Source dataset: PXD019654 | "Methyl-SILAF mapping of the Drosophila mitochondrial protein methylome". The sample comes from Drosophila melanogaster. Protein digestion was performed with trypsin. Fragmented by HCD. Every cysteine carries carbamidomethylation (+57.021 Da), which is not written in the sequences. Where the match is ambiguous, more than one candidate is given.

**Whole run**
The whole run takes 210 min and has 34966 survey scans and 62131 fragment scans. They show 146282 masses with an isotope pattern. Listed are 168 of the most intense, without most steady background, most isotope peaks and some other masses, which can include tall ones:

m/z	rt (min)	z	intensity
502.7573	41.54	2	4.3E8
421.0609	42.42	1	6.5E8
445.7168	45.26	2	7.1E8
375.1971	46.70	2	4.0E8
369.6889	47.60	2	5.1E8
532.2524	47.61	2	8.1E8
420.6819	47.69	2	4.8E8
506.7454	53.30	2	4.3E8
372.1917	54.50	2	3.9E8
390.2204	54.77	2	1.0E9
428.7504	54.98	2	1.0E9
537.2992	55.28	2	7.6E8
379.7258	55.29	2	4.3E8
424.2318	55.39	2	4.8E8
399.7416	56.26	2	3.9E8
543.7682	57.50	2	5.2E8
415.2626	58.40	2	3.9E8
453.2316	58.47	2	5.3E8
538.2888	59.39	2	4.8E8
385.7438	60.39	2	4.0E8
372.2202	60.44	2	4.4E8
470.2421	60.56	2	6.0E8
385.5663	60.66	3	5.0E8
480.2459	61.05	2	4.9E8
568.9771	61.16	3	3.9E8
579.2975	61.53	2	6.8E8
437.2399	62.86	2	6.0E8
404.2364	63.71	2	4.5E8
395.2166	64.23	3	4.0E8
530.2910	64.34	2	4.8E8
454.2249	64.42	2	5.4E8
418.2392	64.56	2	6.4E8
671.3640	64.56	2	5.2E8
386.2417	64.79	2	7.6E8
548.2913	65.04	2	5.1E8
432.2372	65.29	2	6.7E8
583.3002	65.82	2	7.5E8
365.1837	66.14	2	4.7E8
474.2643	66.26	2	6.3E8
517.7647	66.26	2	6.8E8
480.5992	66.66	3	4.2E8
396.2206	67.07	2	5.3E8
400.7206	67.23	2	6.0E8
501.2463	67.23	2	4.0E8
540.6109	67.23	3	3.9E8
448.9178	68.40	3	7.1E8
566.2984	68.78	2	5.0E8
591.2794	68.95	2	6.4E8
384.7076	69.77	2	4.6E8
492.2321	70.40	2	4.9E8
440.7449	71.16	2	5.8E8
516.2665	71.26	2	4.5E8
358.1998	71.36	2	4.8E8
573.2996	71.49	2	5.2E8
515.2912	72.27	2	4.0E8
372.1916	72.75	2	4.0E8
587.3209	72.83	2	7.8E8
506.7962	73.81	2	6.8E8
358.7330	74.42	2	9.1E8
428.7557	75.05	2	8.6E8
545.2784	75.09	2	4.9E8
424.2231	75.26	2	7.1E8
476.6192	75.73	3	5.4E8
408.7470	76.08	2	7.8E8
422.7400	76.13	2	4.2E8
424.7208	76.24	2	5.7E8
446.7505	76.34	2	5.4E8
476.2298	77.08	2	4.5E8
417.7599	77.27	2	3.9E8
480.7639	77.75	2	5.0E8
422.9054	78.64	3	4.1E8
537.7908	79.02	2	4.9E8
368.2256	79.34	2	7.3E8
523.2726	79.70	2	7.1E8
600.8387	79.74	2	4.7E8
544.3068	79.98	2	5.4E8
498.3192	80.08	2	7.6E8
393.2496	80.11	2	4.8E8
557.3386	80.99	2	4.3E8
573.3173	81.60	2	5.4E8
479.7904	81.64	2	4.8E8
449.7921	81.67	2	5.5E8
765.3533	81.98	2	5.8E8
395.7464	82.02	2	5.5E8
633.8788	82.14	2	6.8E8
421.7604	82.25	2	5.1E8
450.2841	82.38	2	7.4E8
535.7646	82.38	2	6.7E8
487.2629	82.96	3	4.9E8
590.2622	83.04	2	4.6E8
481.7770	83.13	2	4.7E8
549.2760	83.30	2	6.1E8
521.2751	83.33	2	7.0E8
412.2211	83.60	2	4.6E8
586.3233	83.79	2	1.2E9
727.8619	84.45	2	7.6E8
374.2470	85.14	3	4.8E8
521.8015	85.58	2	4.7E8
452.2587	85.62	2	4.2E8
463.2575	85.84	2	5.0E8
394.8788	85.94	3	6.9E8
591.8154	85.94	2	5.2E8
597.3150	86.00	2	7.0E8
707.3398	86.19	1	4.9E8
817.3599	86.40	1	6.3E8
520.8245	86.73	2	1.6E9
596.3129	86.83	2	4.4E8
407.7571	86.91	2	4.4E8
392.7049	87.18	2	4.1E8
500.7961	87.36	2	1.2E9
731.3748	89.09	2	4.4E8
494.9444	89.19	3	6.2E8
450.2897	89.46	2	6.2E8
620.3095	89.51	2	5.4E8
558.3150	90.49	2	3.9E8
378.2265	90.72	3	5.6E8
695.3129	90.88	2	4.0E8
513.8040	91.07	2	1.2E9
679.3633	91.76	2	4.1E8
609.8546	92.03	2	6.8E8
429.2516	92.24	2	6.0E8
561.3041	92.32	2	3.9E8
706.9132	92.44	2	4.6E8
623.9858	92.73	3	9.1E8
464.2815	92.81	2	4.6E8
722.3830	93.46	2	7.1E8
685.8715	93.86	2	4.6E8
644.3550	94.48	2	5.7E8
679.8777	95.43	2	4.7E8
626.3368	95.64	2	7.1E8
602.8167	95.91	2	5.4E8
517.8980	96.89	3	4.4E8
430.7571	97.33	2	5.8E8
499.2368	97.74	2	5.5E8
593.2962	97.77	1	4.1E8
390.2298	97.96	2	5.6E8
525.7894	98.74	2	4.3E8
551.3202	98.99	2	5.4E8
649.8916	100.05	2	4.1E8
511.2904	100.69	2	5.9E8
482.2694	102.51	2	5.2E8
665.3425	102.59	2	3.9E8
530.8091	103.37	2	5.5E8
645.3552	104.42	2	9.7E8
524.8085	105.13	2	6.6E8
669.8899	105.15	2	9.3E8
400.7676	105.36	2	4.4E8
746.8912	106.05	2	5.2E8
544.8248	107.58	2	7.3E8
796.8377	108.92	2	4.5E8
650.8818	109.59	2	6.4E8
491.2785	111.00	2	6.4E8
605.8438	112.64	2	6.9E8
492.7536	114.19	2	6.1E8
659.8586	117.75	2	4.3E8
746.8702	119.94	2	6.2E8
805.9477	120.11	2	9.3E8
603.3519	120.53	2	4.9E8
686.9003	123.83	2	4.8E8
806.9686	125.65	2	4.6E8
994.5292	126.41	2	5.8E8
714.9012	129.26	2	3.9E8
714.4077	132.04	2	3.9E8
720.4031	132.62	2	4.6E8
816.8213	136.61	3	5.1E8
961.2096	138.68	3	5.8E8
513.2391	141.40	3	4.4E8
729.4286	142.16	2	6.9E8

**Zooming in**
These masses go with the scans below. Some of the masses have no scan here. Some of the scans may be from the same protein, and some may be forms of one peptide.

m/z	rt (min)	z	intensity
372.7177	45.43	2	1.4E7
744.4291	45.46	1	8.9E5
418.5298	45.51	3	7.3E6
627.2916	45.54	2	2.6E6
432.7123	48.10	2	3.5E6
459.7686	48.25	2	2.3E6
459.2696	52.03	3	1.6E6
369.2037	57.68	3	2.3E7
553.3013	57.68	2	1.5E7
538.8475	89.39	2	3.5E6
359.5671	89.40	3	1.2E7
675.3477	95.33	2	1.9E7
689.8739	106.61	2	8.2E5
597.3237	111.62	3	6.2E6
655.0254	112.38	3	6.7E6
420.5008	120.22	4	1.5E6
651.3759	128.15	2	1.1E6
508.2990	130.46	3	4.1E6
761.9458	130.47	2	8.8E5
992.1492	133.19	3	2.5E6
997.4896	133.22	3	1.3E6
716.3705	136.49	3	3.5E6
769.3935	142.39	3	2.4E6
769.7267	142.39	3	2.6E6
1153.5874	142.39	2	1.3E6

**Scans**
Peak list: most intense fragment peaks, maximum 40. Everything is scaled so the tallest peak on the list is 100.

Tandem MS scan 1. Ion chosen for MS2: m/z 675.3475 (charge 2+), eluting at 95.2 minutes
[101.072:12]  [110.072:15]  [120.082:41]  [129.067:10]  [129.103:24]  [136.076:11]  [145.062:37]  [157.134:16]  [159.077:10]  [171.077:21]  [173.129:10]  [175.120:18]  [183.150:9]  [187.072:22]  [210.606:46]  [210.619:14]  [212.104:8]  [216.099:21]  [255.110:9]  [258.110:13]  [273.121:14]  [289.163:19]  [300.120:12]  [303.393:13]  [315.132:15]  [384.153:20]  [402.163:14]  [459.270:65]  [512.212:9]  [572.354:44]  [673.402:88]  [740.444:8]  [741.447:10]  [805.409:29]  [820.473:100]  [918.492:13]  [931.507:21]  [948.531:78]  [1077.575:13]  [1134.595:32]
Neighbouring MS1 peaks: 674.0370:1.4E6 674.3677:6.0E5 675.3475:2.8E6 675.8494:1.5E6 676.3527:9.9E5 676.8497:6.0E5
Marked peaks: 175.12 y1; 289.16 y2; 459.27 y4; 572.35 y5; 673.40 y6; 820.47 y7; 948.53 y8; 1077.58 y9; 1134.60 y10; 145.06 b2; 216.10 b3; 273.12 b4; 402.16 b5; 931.51 y8-NH3; 255.11 b4-H2O; 384.15 b5-H2O; 512.21 b6-H2O; 129.07 internal-GA; 159.08 internal-GE-CO; 187.07 internal-GE; 258.11 internal-EQ; 315.13 internal-GEQ; 101.07 immonium Q; 120.08 immonium F
Rank 1: SGAGEQFTLGLNR (very high, 99%)
From: (S)-2-hydroxy-acid oxidase (CG18003-RC, A1Z8D2)

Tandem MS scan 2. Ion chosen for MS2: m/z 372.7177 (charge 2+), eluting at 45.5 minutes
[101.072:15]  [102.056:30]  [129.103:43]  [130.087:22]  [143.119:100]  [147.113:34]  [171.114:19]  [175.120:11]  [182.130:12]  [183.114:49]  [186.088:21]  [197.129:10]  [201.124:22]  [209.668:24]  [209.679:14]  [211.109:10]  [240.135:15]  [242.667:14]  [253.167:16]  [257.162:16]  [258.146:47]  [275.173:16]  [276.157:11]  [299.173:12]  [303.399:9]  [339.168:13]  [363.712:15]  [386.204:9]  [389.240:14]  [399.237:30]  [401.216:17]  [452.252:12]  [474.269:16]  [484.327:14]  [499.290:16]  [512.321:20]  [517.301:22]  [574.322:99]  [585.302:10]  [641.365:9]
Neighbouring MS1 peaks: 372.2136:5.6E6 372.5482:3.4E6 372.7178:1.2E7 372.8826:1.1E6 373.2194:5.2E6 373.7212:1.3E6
Marked peaks: 147.11 y1; 276.16 y2; 389.24 y3; 517.30 y4; 574.32 y5; 171.11 b2; 129.10 y1-H2O; 130.09 y1-NH3; 258.15 y2-H2O; 499.29 y4-H2O; 339.17 b4-NH3; 452.25 b5-NH3; 143.12 a2; 363.71 precursor-H2O++; 186.09 internal-GQ; 299.17 internal-GQL; 101.07 immonium Q; 102.06 immonium E
Rank 1: AVGQLEK (very high, 99%)
From: (S)-2-hydroxy-acid oxidase (CG18003-RC, A1Z8D2)

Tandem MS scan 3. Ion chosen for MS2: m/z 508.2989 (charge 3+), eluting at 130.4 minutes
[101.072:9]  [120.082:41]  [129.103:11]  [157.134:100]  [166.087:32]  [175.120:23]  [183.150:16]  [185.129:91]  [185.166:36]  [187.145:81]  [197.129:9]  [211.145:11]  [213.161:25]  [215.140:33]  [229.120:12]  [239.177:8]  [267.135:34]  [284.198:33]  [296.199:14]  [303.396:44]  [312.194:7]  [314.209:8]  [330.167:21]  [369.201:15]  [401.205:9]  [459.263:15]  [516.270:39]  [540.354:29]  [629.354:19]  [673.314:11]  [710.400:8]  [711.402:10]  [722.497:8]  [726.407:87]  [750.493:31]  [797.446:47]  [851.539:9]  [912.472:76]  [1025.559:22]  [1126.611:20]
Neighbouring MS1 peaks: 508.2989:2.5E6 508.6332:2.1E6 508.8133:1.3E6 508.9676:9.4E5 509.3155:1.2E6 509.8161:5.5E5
Marked peaks: 175.12 y1; 369.20 y3; 516.27 y4; 629.35 y5; 726.41 y6; 797.45 y7; 912.47 y8; 1025.56 y9; 1126.61 y10; 185.13 b2; 284.20 b3; 157.13 a2; 183.15 internal-PI-CO; 185.17 internal-LV-CO; 187.15 internal-LT-CO; 197.13 internal-LT-H2O; 211.15 internal-PI; 213.16 internal-LV; 215.14 internal-LT; 229.12 internal-ID; 296.20 internal-VLT-H2O; 314.21 internal-VLT; 330.17 internal-TID; 401.21 internal-TIDA; 120.08 immonium F
Rank 1: ALVLTIDAPIFGHR (very high, 99%)
From: (S)-2-hydroxy-acid oxidase (CG18003-RC, A1Z8D2)

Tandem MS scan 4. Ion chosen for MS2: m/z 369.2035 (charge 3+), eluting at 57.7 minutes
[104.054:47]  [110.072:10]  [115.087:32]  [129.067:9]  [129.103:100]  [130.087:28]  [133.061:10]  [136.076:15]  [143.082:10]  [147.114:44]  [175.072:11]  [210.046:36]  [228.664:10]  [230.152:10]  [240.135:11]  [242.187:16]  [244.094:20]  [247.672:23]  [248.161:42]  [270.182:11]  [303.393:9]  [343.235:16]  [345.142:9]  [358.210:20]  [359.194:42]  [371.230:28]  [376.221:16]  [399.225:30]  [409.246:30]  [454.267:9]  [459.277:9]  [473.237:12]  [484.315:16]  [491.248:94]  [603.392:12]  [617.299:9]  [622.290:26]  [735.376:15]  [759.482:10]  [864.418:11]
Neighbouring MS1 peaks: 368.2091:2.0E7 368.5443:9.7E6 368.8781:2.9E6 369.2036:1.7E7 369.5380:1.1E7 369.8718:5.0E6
Marked peaks: 147.11 y1; 248.16 y2; 376.22 y3; 491.25 y4; 622.29 y5; 735.38 y6; 864.42 y7; 242.19 b2; 371.23 b3; 484.32 b4; 129.10 y1-H2O; 130.09 y1-NH3; 230.15 y2-H2O; 358.21 y3-H2O; 359.19 y3-NH3; 473.24 y4-H2O; 343.24 a3; 244.09 internal-DQ; 345.14 internal-DQT; 104.05 immonium M
Rank 1: LKELMDQTK (very high, 99%)
From: IP15859p (Dmel\CG33170, Q29QY7)

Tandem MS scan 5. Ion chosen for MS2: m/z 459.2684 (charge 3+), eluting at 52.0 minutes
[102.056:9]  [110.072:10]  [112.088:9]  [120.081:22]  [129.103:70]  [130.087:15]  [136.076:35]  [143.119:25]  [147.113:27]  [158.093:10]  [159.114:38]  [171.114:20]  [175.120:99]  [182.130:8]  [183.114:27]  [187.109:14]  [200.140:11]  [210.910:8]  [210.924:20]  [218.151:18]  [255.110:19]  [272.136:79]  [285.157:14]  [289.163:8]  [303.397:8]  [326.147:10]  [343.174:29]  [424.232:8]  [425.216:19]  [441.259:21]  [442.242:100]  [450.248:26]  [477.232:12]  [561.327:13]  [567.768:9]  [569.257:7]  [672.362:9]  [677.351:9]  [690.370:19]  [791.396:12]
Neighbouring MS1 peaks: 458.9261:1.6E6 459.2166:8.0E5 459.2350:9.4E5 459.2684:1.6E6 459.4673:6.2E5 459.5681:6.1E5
Marked peaks: 147.11 y1; 791.40 y7; 129.10 y1-H2O; 130.09 y1-NH3; 102.06 immonium E; 112.09 immonium R-NH3; 120.08 immonium F
Rank 1: LLLFPEGTRNSK picked at isotope +1 (low, 45%); else VAVWFQNRRAK picked at isotope +1 (very low, 5%)
From: 1-acyl-sn-glycerol-3-phosphate acyltransferase (Agpat2, Q8T9K7), if the peptide is right

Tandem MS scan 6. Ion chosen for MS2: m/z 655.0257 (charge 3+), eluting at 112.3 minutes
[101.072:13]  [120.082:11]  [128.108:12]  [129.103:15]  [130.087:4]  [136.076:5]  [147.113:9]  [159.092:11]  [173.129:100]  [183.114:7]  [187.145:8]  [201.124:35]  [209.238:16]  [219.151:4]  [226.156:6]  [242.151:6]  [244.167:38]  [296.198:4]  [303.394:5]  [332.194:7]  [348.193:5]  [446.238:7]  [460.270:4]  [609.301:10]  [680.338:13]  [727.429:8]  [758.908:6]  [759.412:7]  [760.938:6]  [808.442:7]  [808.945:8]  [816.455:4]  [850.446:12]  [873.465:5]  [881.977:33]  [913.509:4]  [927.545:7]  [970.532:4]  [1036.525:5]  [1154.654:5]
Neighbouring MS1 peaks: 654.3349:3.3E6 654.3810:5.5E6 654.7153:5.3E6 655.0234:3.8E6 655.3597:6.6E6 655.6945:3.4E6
Marked peaks: 147.11 y1; 332.19 y3; 446.24 y4; 609.30 y5; 680.34 y6; 850.45 y8; 1036.53 y9; 758.91 y14++; 808.44 y15++; 881.98 y16++; 201.12 b2; 348.19 b3; 927.55 b9; 129.10 y1-H2O; 130.09 y1-NH3; 873.47 y16-NH3++; 183.11 b2-H2O; 173.13 a2; 242.15 internal-GLA; 460.27 internal-FVGR; 101.07 immonium Q; 120.08 immonium F; 136.08 immonium Y; 159.09 immonium W; 759.41 y14++ 13C; 808.95 y15++ 13C
Rank 1: TVFVGRPAVWGLAYNGQK (very high, 99%)
From: (S)-2-hydroxy-acid oxidase (CG18003-RC, A1Z8D2)

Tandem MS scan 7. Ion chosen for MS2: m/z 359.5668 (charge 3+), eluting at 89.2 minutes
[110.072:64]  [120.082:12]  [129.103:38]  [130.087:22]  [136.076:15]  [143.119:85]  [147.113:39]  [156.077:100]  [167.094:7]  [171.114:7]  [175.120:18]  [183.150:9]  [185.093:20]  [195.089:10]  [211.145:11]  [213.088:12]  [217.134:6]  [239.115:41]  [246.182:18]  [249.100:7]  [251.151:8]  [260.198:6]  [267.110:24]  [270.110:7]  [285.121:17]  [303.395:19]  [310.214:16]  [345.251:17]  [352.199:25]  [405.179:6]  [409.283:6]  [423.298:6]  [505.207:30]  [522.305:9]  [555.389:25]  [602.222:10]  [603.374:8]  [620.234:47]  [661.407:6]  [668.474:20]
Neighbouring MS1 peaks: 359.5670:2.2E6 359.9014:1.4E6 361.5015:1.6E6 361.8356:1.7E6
Marked peaks: 147.11 y1; 246.18 y2; 345.25 y3; 555.39 y5; 668.47 y6; 171.11 b2; 522.31 b5; 129.10 y1-H2O; 130.09 y1-NH3; 143.12 a2; 310.21 internal-PIV; 352.20 internal-ITH; 409.28 internal-PIVV; 423.30 internal-LPIV; 110.07 immonium H
Rank 1: GITHLPIVVK (very high, 99%)
From: (S)-2-hydroxy-acid oxidase (CG18003-RC, A1Z8D2)

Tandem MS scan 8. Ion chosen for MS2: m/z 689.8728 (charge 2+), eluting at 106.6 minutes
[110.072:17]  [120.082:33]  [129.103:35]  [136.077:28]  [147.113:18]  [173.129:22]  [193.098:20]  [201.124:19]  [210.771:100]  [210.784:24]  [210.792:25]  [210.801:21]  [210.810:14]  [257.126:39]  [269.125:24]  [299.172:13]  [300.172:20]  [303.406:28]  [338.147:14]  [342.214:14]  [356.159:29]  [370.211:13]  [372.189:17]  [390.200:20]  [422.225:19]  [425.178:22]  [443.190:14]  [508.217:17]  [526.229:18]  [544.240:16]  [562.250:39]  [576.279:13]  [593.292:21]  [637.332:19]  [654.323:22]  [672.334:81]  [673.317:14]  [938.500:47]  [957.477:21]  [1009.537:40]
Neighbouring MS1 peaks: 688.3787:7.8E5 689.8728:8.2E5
Marked peaks: 147.11 y1; 637.33 y6; 938.50 y9; 1009.54 y10; 257.13 b3; 370.21 b4; 129.10 y1-H2O; 201.12 y2-NH3; 342.21 a4; 299.17 internal-ANL; 120.08 immonium F
Rank 1: AANLASTLGFTNAK (high, 90%)
From: Sulfurtransferase (Tst1, Q9VG33)

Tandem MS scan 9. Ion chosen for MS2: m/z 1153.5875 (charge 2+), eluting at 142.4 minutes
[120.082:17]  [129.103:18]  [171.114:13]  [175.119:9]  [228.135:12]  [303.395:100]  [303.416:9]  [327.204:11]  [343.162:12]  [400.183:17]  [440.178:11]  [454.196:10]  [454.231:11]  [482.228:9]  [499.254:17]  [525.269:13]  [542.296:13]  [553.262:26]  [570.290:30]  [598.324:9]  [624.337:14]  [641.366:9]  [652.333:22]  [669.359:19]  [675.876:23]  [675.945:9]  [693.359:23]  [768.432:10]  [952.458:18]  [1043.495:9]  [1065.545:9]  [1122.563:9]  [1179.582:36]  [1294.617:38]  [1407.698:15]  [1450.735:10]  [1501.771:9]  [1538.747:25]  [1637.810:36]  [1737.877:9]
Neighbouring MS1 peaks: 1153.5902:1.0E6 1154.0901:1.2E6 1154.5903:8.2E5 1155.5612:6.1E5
Marked peaks: 693.36 y6; 952.46 y8; 1065.55 y9; 1122.56 y10; 1179.58 y11; 1294.62 y12; 1407.70 y13; 1538.75 y14; 1637.81 y15; 171.11 b2; 228.14 b3; 343.16 b4; 570.29 b6; 669.36 b7; 768.43 b8; 129.10 y1-H2O; 440.18 b5-NH3; 553.26 b6-NH3; 652.33 b7-NH3; 542.30 a6; 641.37 a7; 327.20 internal-NLV; 400.18 internal-GDNL; 120.08 immonium F
Rank 1: AVGDNLVVMLDGGIMQGNDIFK (very high, 99%)
From: (S)-2-hydroxy-acid oxidase (CG18003-RC, A1Z8D2)

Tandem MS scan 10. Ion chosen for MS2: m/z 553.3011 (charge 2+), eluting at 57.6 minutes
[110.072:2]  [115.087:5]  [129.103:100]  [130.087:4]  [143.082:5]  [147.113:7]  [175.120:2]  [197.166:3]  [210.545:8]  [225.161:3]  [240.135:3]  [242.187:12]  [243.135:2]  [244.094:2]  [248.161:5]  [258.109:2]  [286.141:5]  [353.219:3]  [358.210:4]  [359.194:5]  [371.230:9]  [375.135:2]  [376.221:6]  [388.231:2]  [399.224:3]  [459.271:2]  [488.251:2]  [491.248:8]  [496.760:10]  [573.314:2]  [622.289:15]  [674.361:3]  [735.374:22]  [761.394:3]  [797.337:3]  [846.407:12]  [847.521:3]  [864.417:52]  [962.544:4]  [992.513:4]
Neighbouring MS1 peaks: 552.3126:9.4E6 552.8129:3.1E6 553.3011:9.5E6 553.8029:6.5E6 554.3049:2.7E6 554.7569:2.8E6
The same neutral mass as scan 4, in a different charge state and at about the same time. Recurring here: that scan's b3, y1, y2, y3, y4, y5, y6 and y7.
Marked peaks: 147.11 y1; 248.16 y2; 376.22 y3; 491.25 y4; 622.29 y5; 735.37 y6; 864.42 y7; 992.51 y8; 496.76 y8++; 242.19 b2; 371.23 b3; 129.10 y1-H2O; 130.09 y1-NH3; 358.21 y3-H2O; 359.19 y3-NH3; 846.41 y7-H2O; 488.25 y8-NH3++; 225.16 b2-NH3; 353.22 b3-H2O; 243.14 internal-EL; 244.09 internal-DQ; 375.14 internal-MDQ
Rank 1: LKELMDQTK (very high, 99%)
From: IP15859p (Dmel\CG33170, Q29QY7)
Likely co-fragmented peptide: ASCHIGGNVSTNAGGVR/3 at m/z 552.94, with 175.12 y1; 388.23 y4; 459.27 y5; 573.31 y6; 674.36 y7; 761.39 y8; 797.34 b8

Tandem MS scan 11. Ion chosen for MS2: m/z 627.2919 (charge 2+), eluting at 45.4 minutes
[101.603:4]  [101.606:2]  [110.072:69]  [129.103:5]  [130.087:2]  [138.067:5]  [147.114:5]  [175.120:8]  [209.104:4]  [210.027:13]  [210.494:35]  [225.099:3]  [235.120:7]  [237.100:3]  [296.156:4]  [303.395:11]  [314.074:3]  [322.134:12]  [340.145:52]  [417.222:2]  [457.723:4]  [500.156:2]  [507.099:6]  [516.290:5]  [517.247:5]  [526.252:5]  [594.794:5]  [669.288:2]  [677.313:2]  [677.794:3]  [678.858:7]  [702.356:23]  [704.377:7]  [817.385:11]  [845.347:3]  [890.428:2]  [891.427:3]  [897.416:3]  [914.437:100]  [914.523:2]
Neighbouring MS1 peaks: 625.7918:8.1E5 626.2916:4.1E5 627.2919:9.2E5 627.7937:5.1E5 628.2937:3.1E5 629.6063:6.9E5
Marked peaks: 175.12 y1; 417.22 y4; 516.29 y5; 702.36 y7; 817.39 y8; 914.44 y9; 457.72 y9++; 526.25 y10++; 340.15 b3; 897.42 y9-NH3; 517.25 y10-H2O++; 322.13 b3-H2O; 209.10 internal-AH; 235.12 internal-HP; 110.07 immonium H
Rank 1: MAHPDGEVGNAR (very high, 99%)
From: (S)-2-hydroxy-acid oxidase (CG18003-RC, A1Z8D2)

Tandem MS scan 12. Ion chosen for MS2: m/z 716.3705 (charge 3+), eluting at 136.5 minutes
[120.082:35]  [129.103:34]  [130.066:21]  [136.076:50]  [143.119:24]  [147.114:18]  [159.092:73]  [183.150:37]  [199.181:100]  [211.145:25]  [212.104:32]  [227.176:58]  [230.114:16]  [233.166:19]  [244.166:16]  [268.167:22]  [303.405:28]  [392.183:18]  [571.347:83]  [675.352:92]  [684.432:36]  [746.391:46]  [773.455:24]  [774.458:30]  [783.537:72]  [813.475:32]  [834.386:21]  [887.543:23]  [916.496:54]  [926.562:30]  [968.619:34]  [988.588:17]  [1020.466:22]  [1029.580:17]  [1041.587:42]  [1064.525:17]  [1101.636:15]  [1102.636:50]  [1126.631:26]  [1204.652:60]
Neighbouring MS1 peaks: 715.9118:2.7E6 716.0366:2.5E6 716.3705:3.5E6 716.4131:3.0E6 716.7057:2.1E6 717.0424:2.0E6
Marked peaks: 147.11 y1; 675.35 y6; 746.39 y7; 916.50 y9; 1029.58 y10; 1126.63 y11; 834.39 b7; 1020.47 b8; 129.10 y1-H2O; 233.17 a2; 268.17 internal-PLG; 120.08 immonium F; 159.09 immonium W
Rank 1: IFGEQMQWPLGIAPTAMQK picked at isotope +1 (high, 90%)
From: (S)-2-hydroxy-acid oxidase (CG18003-RC, A1Z8D2)

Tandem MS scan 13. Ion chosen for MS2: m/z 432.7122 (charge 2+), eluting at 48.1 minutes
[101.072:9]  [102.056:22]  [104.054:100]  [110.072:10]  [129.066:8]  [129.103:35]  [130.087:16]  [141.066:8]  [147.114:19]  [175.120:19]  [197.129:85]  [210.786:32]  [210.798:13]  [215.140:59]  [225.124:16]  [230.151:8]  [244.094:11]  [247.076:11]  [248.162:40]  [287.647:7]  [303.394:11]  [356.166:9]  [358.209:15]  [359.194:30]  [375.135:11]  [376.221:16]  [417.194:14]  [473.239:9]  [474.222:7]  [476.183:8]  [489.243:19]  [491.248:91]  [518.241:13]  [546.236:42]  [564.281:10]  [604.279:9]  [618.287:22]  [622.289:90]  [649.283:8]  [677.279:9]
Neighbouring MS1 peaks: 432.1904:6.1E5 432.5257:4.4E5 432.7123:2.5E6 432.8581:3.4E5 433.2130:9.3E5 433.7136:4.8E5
Compared with scan 10, this peptide measures about 241.18 Da lighter. The peaks in common include scan 10's y1, y2, y3, y4 and y5.
Marked peaks: 147.11 y1; 248.16 y2; 376.22 y3; 491.25 y4; 622.29 y5; 129.10 y1-H2O; 130.09 y1-NH3; 230.15 y2-H2O; 358.21 y3-H2O; 359.19 y3-NH3; 473.24 y4-H2O; 474.22 y4-NH3; 604.28 y5-H2O; 225.12 b2-H2O; 356.17 b3-H2O; 102.06 a1; 215.14 a2; 244.09 internal-DQ; 247.08 internal-MD; 375.14 internal-MDQ; 476.18 internal-MDQT; 101.07 immonium Q; 104.05 immonium M
Rank 1: ELMDQTK (moderate, 75%); else EIMDQTK (very low, 20%)
From: IP15859p (Dmel\CG33170, Q29QY7)
Likely co-fragmented peptide: RMEEMEENAR/3 at m/z 432.19, with 175.12 y1; 417.19 b3; 489.24 y4; 546.24 b4; 618.29 y5; 677.28 b5

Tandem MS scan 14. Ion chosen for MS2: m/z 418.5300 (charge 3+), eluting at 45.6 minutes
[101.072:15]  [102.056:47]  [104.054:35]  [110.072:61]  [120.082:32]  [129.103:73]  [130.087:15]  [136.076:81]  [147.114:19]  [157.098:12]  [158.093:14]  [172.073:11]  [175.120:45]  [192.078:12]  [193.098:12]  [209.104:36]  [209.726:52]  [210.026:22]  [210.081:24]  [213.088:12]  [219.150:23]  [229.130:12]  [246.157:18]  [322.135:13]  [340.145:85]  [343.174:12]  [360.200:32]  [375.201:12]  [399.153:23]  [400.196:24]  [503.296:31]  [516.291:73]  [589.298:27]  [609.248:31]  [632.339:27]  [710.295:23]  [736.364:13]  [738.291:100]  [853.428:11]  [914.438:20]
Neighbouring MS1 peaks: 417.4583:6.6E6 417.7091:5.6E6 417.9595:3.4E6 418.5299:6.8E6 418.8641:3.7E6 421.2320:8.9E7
Same neutral mass as scan 11, at another charge and at about the same time. Shared peaks include scan 11's b3, y1, y5 and y9.
Marked peaks: 175.12 y1; 246.16 y2; 360.20 y3; 516.29 y5; 914.44 y9; 340.15 b3; 609.25 b6; 738.29 b7; 158.09 y1-NH3; 229.13 y2-NH3; 343.17 y3-NH3; 400.20 y4-NH3; 322.14 b3-H2O; 710.30 a7; 129.10 internal-VG-CO; 157.10 internal-VG; 172.07 internal-GN; 209.10 internal-AH; 213.09 internal-PD; 399.15 internal-PDGE; 102.06 immonium E; 104.05 immonium M; 110.07 immonium H
Rank 1: MAHPDGEVGNAR (very high, 99%)
From: (S)-2-hydroxy-acid oxidase (CG18003-RC, A1Z8D2)

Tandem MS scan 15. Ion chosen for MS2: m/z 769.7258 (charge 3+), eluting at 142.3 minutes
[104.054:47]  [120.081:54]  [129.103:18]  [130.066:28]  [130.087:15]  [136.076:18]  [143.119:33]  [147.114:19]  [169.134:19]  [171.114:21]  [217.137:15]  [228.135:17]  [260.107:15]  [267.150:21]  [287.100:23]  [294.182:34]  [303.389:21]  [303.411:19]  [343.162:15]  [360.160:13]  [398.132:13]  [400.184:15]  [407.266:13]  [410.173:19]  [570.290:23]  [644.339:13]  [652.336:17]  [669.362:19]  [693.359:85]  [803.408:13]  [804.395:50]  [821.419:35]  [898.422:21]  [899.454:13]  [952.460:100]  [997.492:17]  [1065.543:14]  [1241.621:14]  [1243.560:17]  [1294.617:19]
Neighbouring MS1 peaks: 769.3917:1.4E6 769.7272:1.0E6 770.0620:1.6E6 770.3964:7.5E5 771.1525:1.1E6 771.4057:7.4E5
Marked peaks: 147.11 y1; 294.18 y2; 407.27 y3; 693.36 y6; 821.42 y7; 952.46 y8; 1065.54 y9; 1294.62 y12; 171.11 b2; 228.14 b3; 343.16 b4; 570.29 b6; 669.36 b7; 1241.62 b13; 129.10 y1-H2O; 130.09 y1-NH3; 803.41 y7-H2O; 804.40 y7-NH3; 652.34 b7-NH3; 143.12 a2; 260.11 internal-MQ; 287.10 internal-GDN; 360.16 internal-MLD; 400.18 internal-GDNL; 104.05 immonium M; 120.08 immonium F
Rank 1: AVGDNLVVMLDGGIMQGNDIFK picked at isotope +1 (very high, 99%)
From: (S)-2-hydroxy-acid oxidase (CG18003-RC, A1Z8D2)

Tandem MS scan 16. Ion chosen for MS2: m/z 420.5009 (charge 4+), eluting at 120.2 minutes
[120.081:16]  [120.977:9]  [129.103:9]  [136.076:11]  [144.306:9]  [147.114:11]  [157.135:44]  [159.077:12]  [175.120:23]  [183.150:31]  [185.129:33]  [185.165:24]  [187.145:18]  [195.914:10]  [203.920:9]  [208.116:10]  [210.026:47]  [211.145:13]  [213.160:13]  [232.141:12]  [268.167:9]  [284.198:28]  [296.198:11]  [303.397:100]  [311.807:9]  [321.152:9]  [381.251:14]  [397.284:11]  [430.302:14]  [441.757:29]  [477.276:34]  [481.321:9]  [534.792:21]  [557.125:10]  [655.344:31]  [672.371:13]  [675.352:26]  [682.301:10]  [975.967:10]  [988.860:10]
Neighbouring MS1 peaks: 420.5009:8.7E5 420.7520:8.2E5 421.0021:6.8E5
Against scan 3, the neutral mass is about 156.10 Da heavier. Shared peaks include scan 3's b2, b3 and y1. Shifted by that mass: scan 3's y4 to 672.37 (y5 here).
Marked peaks: 175.12 y1; 672.37 y5; 441.76 y7++; 477.28 y8++; 534.79 y9++; 185.13 b2; 284.20 b3; 397.28 b4; 655.34 y5-NH3; 157.14 a2; 120.08 immonium F
Rank 1: ALVLTIDAPIFGHRR (very high, 99%)
From: (S)-2-hydroxy-acid oxidase (CG18003-RC, A1Z8D2)

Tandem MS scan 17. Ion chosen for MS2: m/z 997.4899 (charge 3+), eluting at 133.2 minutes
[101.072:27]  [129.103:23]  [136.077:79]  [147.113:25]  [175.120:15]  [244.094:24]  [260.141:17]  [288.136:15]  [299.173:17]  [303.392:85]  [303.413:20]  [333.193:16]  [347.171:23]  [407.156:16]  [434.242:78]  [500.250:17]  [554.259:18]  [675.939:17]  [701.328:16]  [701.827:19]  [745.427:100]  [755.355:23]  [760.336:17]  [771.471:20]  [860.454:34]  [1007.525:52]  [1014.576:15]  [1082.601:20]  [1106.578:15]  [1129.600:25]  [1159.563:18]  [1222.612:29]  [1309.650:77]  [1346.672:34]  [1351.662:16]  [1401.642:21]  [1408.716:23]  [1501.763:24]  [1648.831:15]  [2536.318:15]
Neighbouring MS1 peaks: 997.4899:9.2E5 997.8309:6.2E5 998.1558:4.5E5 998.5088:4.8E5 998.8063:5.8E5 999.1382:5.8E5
Marked peaks: 147.11 y1; 333.19 y2; 434.24 y3; 745.43 y6; 860.45 y7; 1007.53 y8; 1222.61 y10; 1309.65 y11; 1408.72 y12; 500.25 b6; 129.10 y1-H2O; 554.26 b7-NH3; 244.09 internal-NE; 260.14 internal-TW-CO; 288.14 internal-TW; 407.16 internal-NEY; 101.07 immonium Q; 136.08 immonium Y
Rank 1: ATGVGNAAM[Oxidation]GASGINEYVSSQFDPTITWK picked at isotope +2 (high, 85%); else ATGVGNAAM[Oxidation]GASGIN[Deamidated]EYVSSQFDPTITWK picked at isotope +1 (very low, 5%)
From: (S)-2-hydroxy-acid oxidase (CG18003-RC, A1Z8D2)

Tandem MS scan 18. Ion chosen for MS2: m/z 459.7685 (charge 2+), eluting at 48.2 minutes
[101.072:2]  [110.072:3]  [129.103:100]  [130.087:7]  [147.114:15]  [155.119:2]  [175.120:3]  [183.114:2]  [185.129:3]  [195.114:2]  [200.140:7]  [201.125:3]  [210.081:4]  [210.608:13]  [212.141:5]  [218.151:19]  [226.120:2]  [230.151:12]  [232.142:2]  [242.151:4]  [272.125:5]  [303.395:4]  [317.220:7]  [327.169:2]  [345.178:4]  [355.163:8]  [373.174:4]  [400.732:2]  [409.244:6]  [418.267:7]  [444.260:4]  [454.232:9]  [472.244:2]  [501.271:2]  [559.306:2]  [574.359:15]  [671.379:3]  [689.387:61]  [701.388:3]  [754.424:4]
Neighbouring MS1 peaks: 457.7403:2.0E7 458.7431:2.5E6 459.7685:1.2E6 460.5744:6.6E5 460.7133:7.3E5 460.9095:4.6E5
Marked peaks: none made
Rank 1: not identified

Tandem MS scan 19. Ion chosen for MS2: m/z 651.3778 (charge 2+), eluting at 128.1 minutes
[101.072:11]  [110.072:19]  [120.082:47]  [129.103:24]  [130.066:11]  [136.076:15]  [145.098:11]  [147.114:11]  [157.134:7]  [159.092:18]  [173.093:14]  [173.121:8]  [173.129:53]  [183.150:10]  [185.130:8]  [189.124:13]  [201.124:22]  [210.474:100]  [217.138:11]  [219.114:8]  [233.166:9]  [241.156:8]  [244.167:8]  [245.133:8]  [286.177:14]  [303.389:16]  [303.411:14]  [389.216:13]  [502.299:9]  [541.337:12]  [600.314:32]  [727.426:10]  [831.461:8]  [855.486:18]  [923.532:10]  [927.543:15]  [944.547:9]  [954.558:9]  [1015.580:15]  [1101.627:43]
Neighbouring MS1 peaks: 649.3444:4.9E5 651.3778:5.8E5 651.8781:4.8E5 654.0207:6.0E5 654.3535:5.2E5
Marked peaks: 147.11 y1; 389.22 y3; 502.30 y4; 831.46 y7; 944.55 y8; 1015.58 y9; 173.09 b2; 286.18 b3; 129.10 y1-H2O; 145.10 a2; 101.07 immonium Q
Rank 1: TALAIDTIINQK picked at isotope +1 (high, 90%)
From: ATP synthase subunit alpha, mitochondrial (blw, P35381)

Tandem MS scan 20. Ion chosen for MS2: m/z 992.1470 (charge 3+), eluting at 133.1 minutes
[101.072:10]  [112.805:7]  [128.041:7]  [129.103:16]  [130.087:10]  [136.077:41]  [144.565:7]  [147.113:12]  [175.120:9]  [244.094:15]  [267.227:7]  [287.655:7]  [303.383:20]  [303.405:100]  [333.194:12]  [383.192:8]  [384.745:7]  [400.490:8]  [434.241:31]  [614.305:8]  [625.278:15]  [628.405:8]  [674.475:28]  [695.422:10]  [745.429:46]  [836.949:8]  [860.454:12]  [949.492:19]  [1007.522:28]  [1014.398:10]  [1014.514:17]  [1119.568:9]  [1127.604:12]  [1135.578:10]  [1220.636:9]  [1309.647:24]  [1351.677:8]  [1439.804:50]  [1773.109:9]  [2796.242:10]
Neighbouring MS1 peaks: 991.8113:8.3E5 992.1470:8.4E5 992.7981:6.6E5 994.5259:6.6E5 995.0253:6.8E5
Marked peaks: 147.11 y1; 333.19 y2; 434.24 y3; 745.43 y6; 860.45 y7; 1007.52 y8; 1135.58 y9; 1309.65 y11; 129.10 y1-H2O; 130.09 y1-NH3; 101.07 immonium Q; 136.08 immonium Y
Rank 1: ATGVGNAAMGASGINEYVSSQFDPTITWK picked at isotope +2 (moderate, 75%); else ATGVGNAAMGASGIN[Deamidated]EYVSSQFDPTITWK picked at isotope +1 (very low, 5%); else ATGVGN[Deamidated]AAMGASGINEYVSSQFDPTITWK picked at isotope +1 (very low, 5%)
From: (S)-2-hydroxy-acid oxidase (CG18003-RC, A1Z8D2)

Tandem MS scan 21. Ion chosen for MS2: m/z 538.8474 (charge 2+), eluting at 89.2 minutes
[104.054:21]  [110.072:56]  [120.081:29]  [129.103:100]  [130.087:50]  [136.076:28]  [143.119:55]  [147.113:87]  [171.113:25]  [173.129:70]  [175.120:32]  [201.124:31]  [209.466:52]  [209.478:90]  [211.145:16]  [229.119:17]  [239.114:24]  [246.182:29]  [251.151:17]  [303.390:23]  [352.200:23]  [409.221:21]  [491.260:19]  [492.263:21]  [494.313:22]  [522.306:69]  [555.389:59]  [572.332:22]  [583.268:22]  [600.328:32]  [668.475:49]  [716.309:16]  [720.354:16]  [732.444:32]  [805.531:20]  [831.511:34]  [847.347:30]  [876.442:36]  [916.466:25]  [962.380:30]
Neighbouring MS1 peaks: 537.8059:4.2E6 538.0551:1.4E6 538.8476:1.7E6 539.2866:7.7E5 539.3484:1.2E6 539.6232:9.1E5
The same neutral mass as scan 7, in a different charge state and at about the same time. The peaks in common include scan 7's b2, b5, y1, y2, y5 and y6.
Marked peaks: 147.11 y1; 246.18 y2; 555.39 y5; 668.48 y6; 805.53 y7; 171.11 b2; 409.22 b4; 522.31 b5; 732.44 b7; 831.51 b8; 129.10 y1-H2O; 130.09 y1-NH3; 143.12 a2; 494.31 a5; 211.15 internal-LP; 239.11 internal-TH; 251.15 internal-HL; 352.20 internal-ITH; 110.07 immonium H
Rank 1: GITHLPIVVK (very high, 99%)
From: (S)-2-hydroxy-acid oxidase (CG18003-RC, A1Z8D2)

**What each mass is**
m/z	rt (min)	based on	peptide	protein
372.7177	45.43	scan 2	AVGQLEK	(S)-2-hydroxy-acid oxidase (A1Z8D2)
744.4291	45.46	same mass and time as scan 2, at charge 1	AVGQLEK	(S)-2-hydroxy-acid oxidase (A1Z8D2)
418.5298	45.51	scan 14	MAHPDGEVGNAR	(S)-2-hydroxy-acid oxidase (A1Z8D2)
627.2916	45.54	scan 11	MAHPDGEVGNAR	(S)-2-hydroxy-acid oxidase (A1Z8D2)
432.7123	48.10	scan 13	ELMDQTK (I or L uncertain)	IP15859p (Q29QY7)
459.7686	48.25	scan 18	no label	-
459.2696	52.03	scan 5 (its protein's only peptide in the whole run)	LLLFPEGTRNSK picked at isotope +1 (only a guess)	Agpat2, if the peptide is right (rests on one peptide)
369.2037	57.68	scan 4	LKELMDQTK	IP15859p (Q29QY7)
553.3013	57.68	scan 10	LKELMDQTK	IP15859p (Q29QY7)
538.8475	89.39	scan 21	GITHLPIVVK	(S)-2-hydroxy-acid oxidase (A1Z8D2)
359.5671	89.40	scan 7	GITHLPIVVK	(S)-2-hydroxy-acid oxidase (A1Z8D2)
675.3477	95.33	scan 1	SGAGEQFTLGLNR	(S)-2-hydroxy-acid oxidase (A1Z8D2)
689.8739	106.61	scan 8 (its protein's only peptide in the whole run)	AANLASTLGFTNAK	Tst1 (rests on one peptide)
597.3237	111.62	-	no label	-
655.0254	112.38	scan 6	TVFVGRPAVWGLAYNGQK	(S)-2-hydroxy-acid oxidase (A1Z8D2)
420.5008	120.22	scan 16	ALVLTIDAPIFGHRR	(S)-2-hydroxy-acid oxidase (A1Z8D2)
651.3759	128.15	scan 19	TALAIDTIINQK picked at isotope +1	blw
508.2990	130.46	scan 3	ALVLTIDAPIFGHR	(S)-2-hydroxy-acid oxidase (A1Z8D2)
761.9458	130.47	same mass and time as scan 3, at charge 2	ALVLTIDAPIFGHR	(S)-2-hydroxy-acid oxidase (A1Z8D2)
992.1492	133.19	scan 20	ATGVGNAAMGASGINEYVSSQFDPTITWK picked at isotope +2 (uncertain)	(S)-2-hydroxy-acid oxidase (A1Z8D2)
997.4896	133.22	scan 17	ATGVGNAAM[Oxidation]GASGINEYVSSQFDPTITWK picked at isotope +2	(S)-2-hydroxy-acid oxidase (A1Z8D2)
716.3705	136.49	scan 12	IFGEQMQWPLGIAPTAMQK picked at isotope +1	(S)-2-hydroxy-acid oxidase (A1Z8D2)
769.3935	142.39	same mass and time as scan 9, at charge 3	AVGDNLVVMLDGGIMQGNDIFK	(S)-2-hydroxy-acid oxidase (A1Z8D2)
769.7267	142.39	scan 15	AVGDNLVVMLDGGIMQGNDIFK picked at isotope +1	(S)-2-hydroxy-acid oxidase (A1Z8D2)
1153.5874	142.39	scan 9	AVGDNLVVMLDGGIMQGNDIFK	(S)-2-hydroxy-acid oxidase (A1Z8D2)

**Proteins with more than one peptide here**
- Scans 1, 2, 3, 6, 7, 9, 11, 12, 14, 15, 16, 17, 20 and 21: 10 peptides of (S)-2-hydroxy-acid oxidase (CG18003-RC, A1Z8D2). These scans cover residues 47-53, 61-73, 98-128, 186-200, 223-251, 258-267, 312-333 and 341-358 of its 400 residues.
- Scans 4, 10 and 13: 2 peptides of IP15859p (Dmel\CG33170, Q29QY7). These scans cover residues 41-49 of its 71 residues.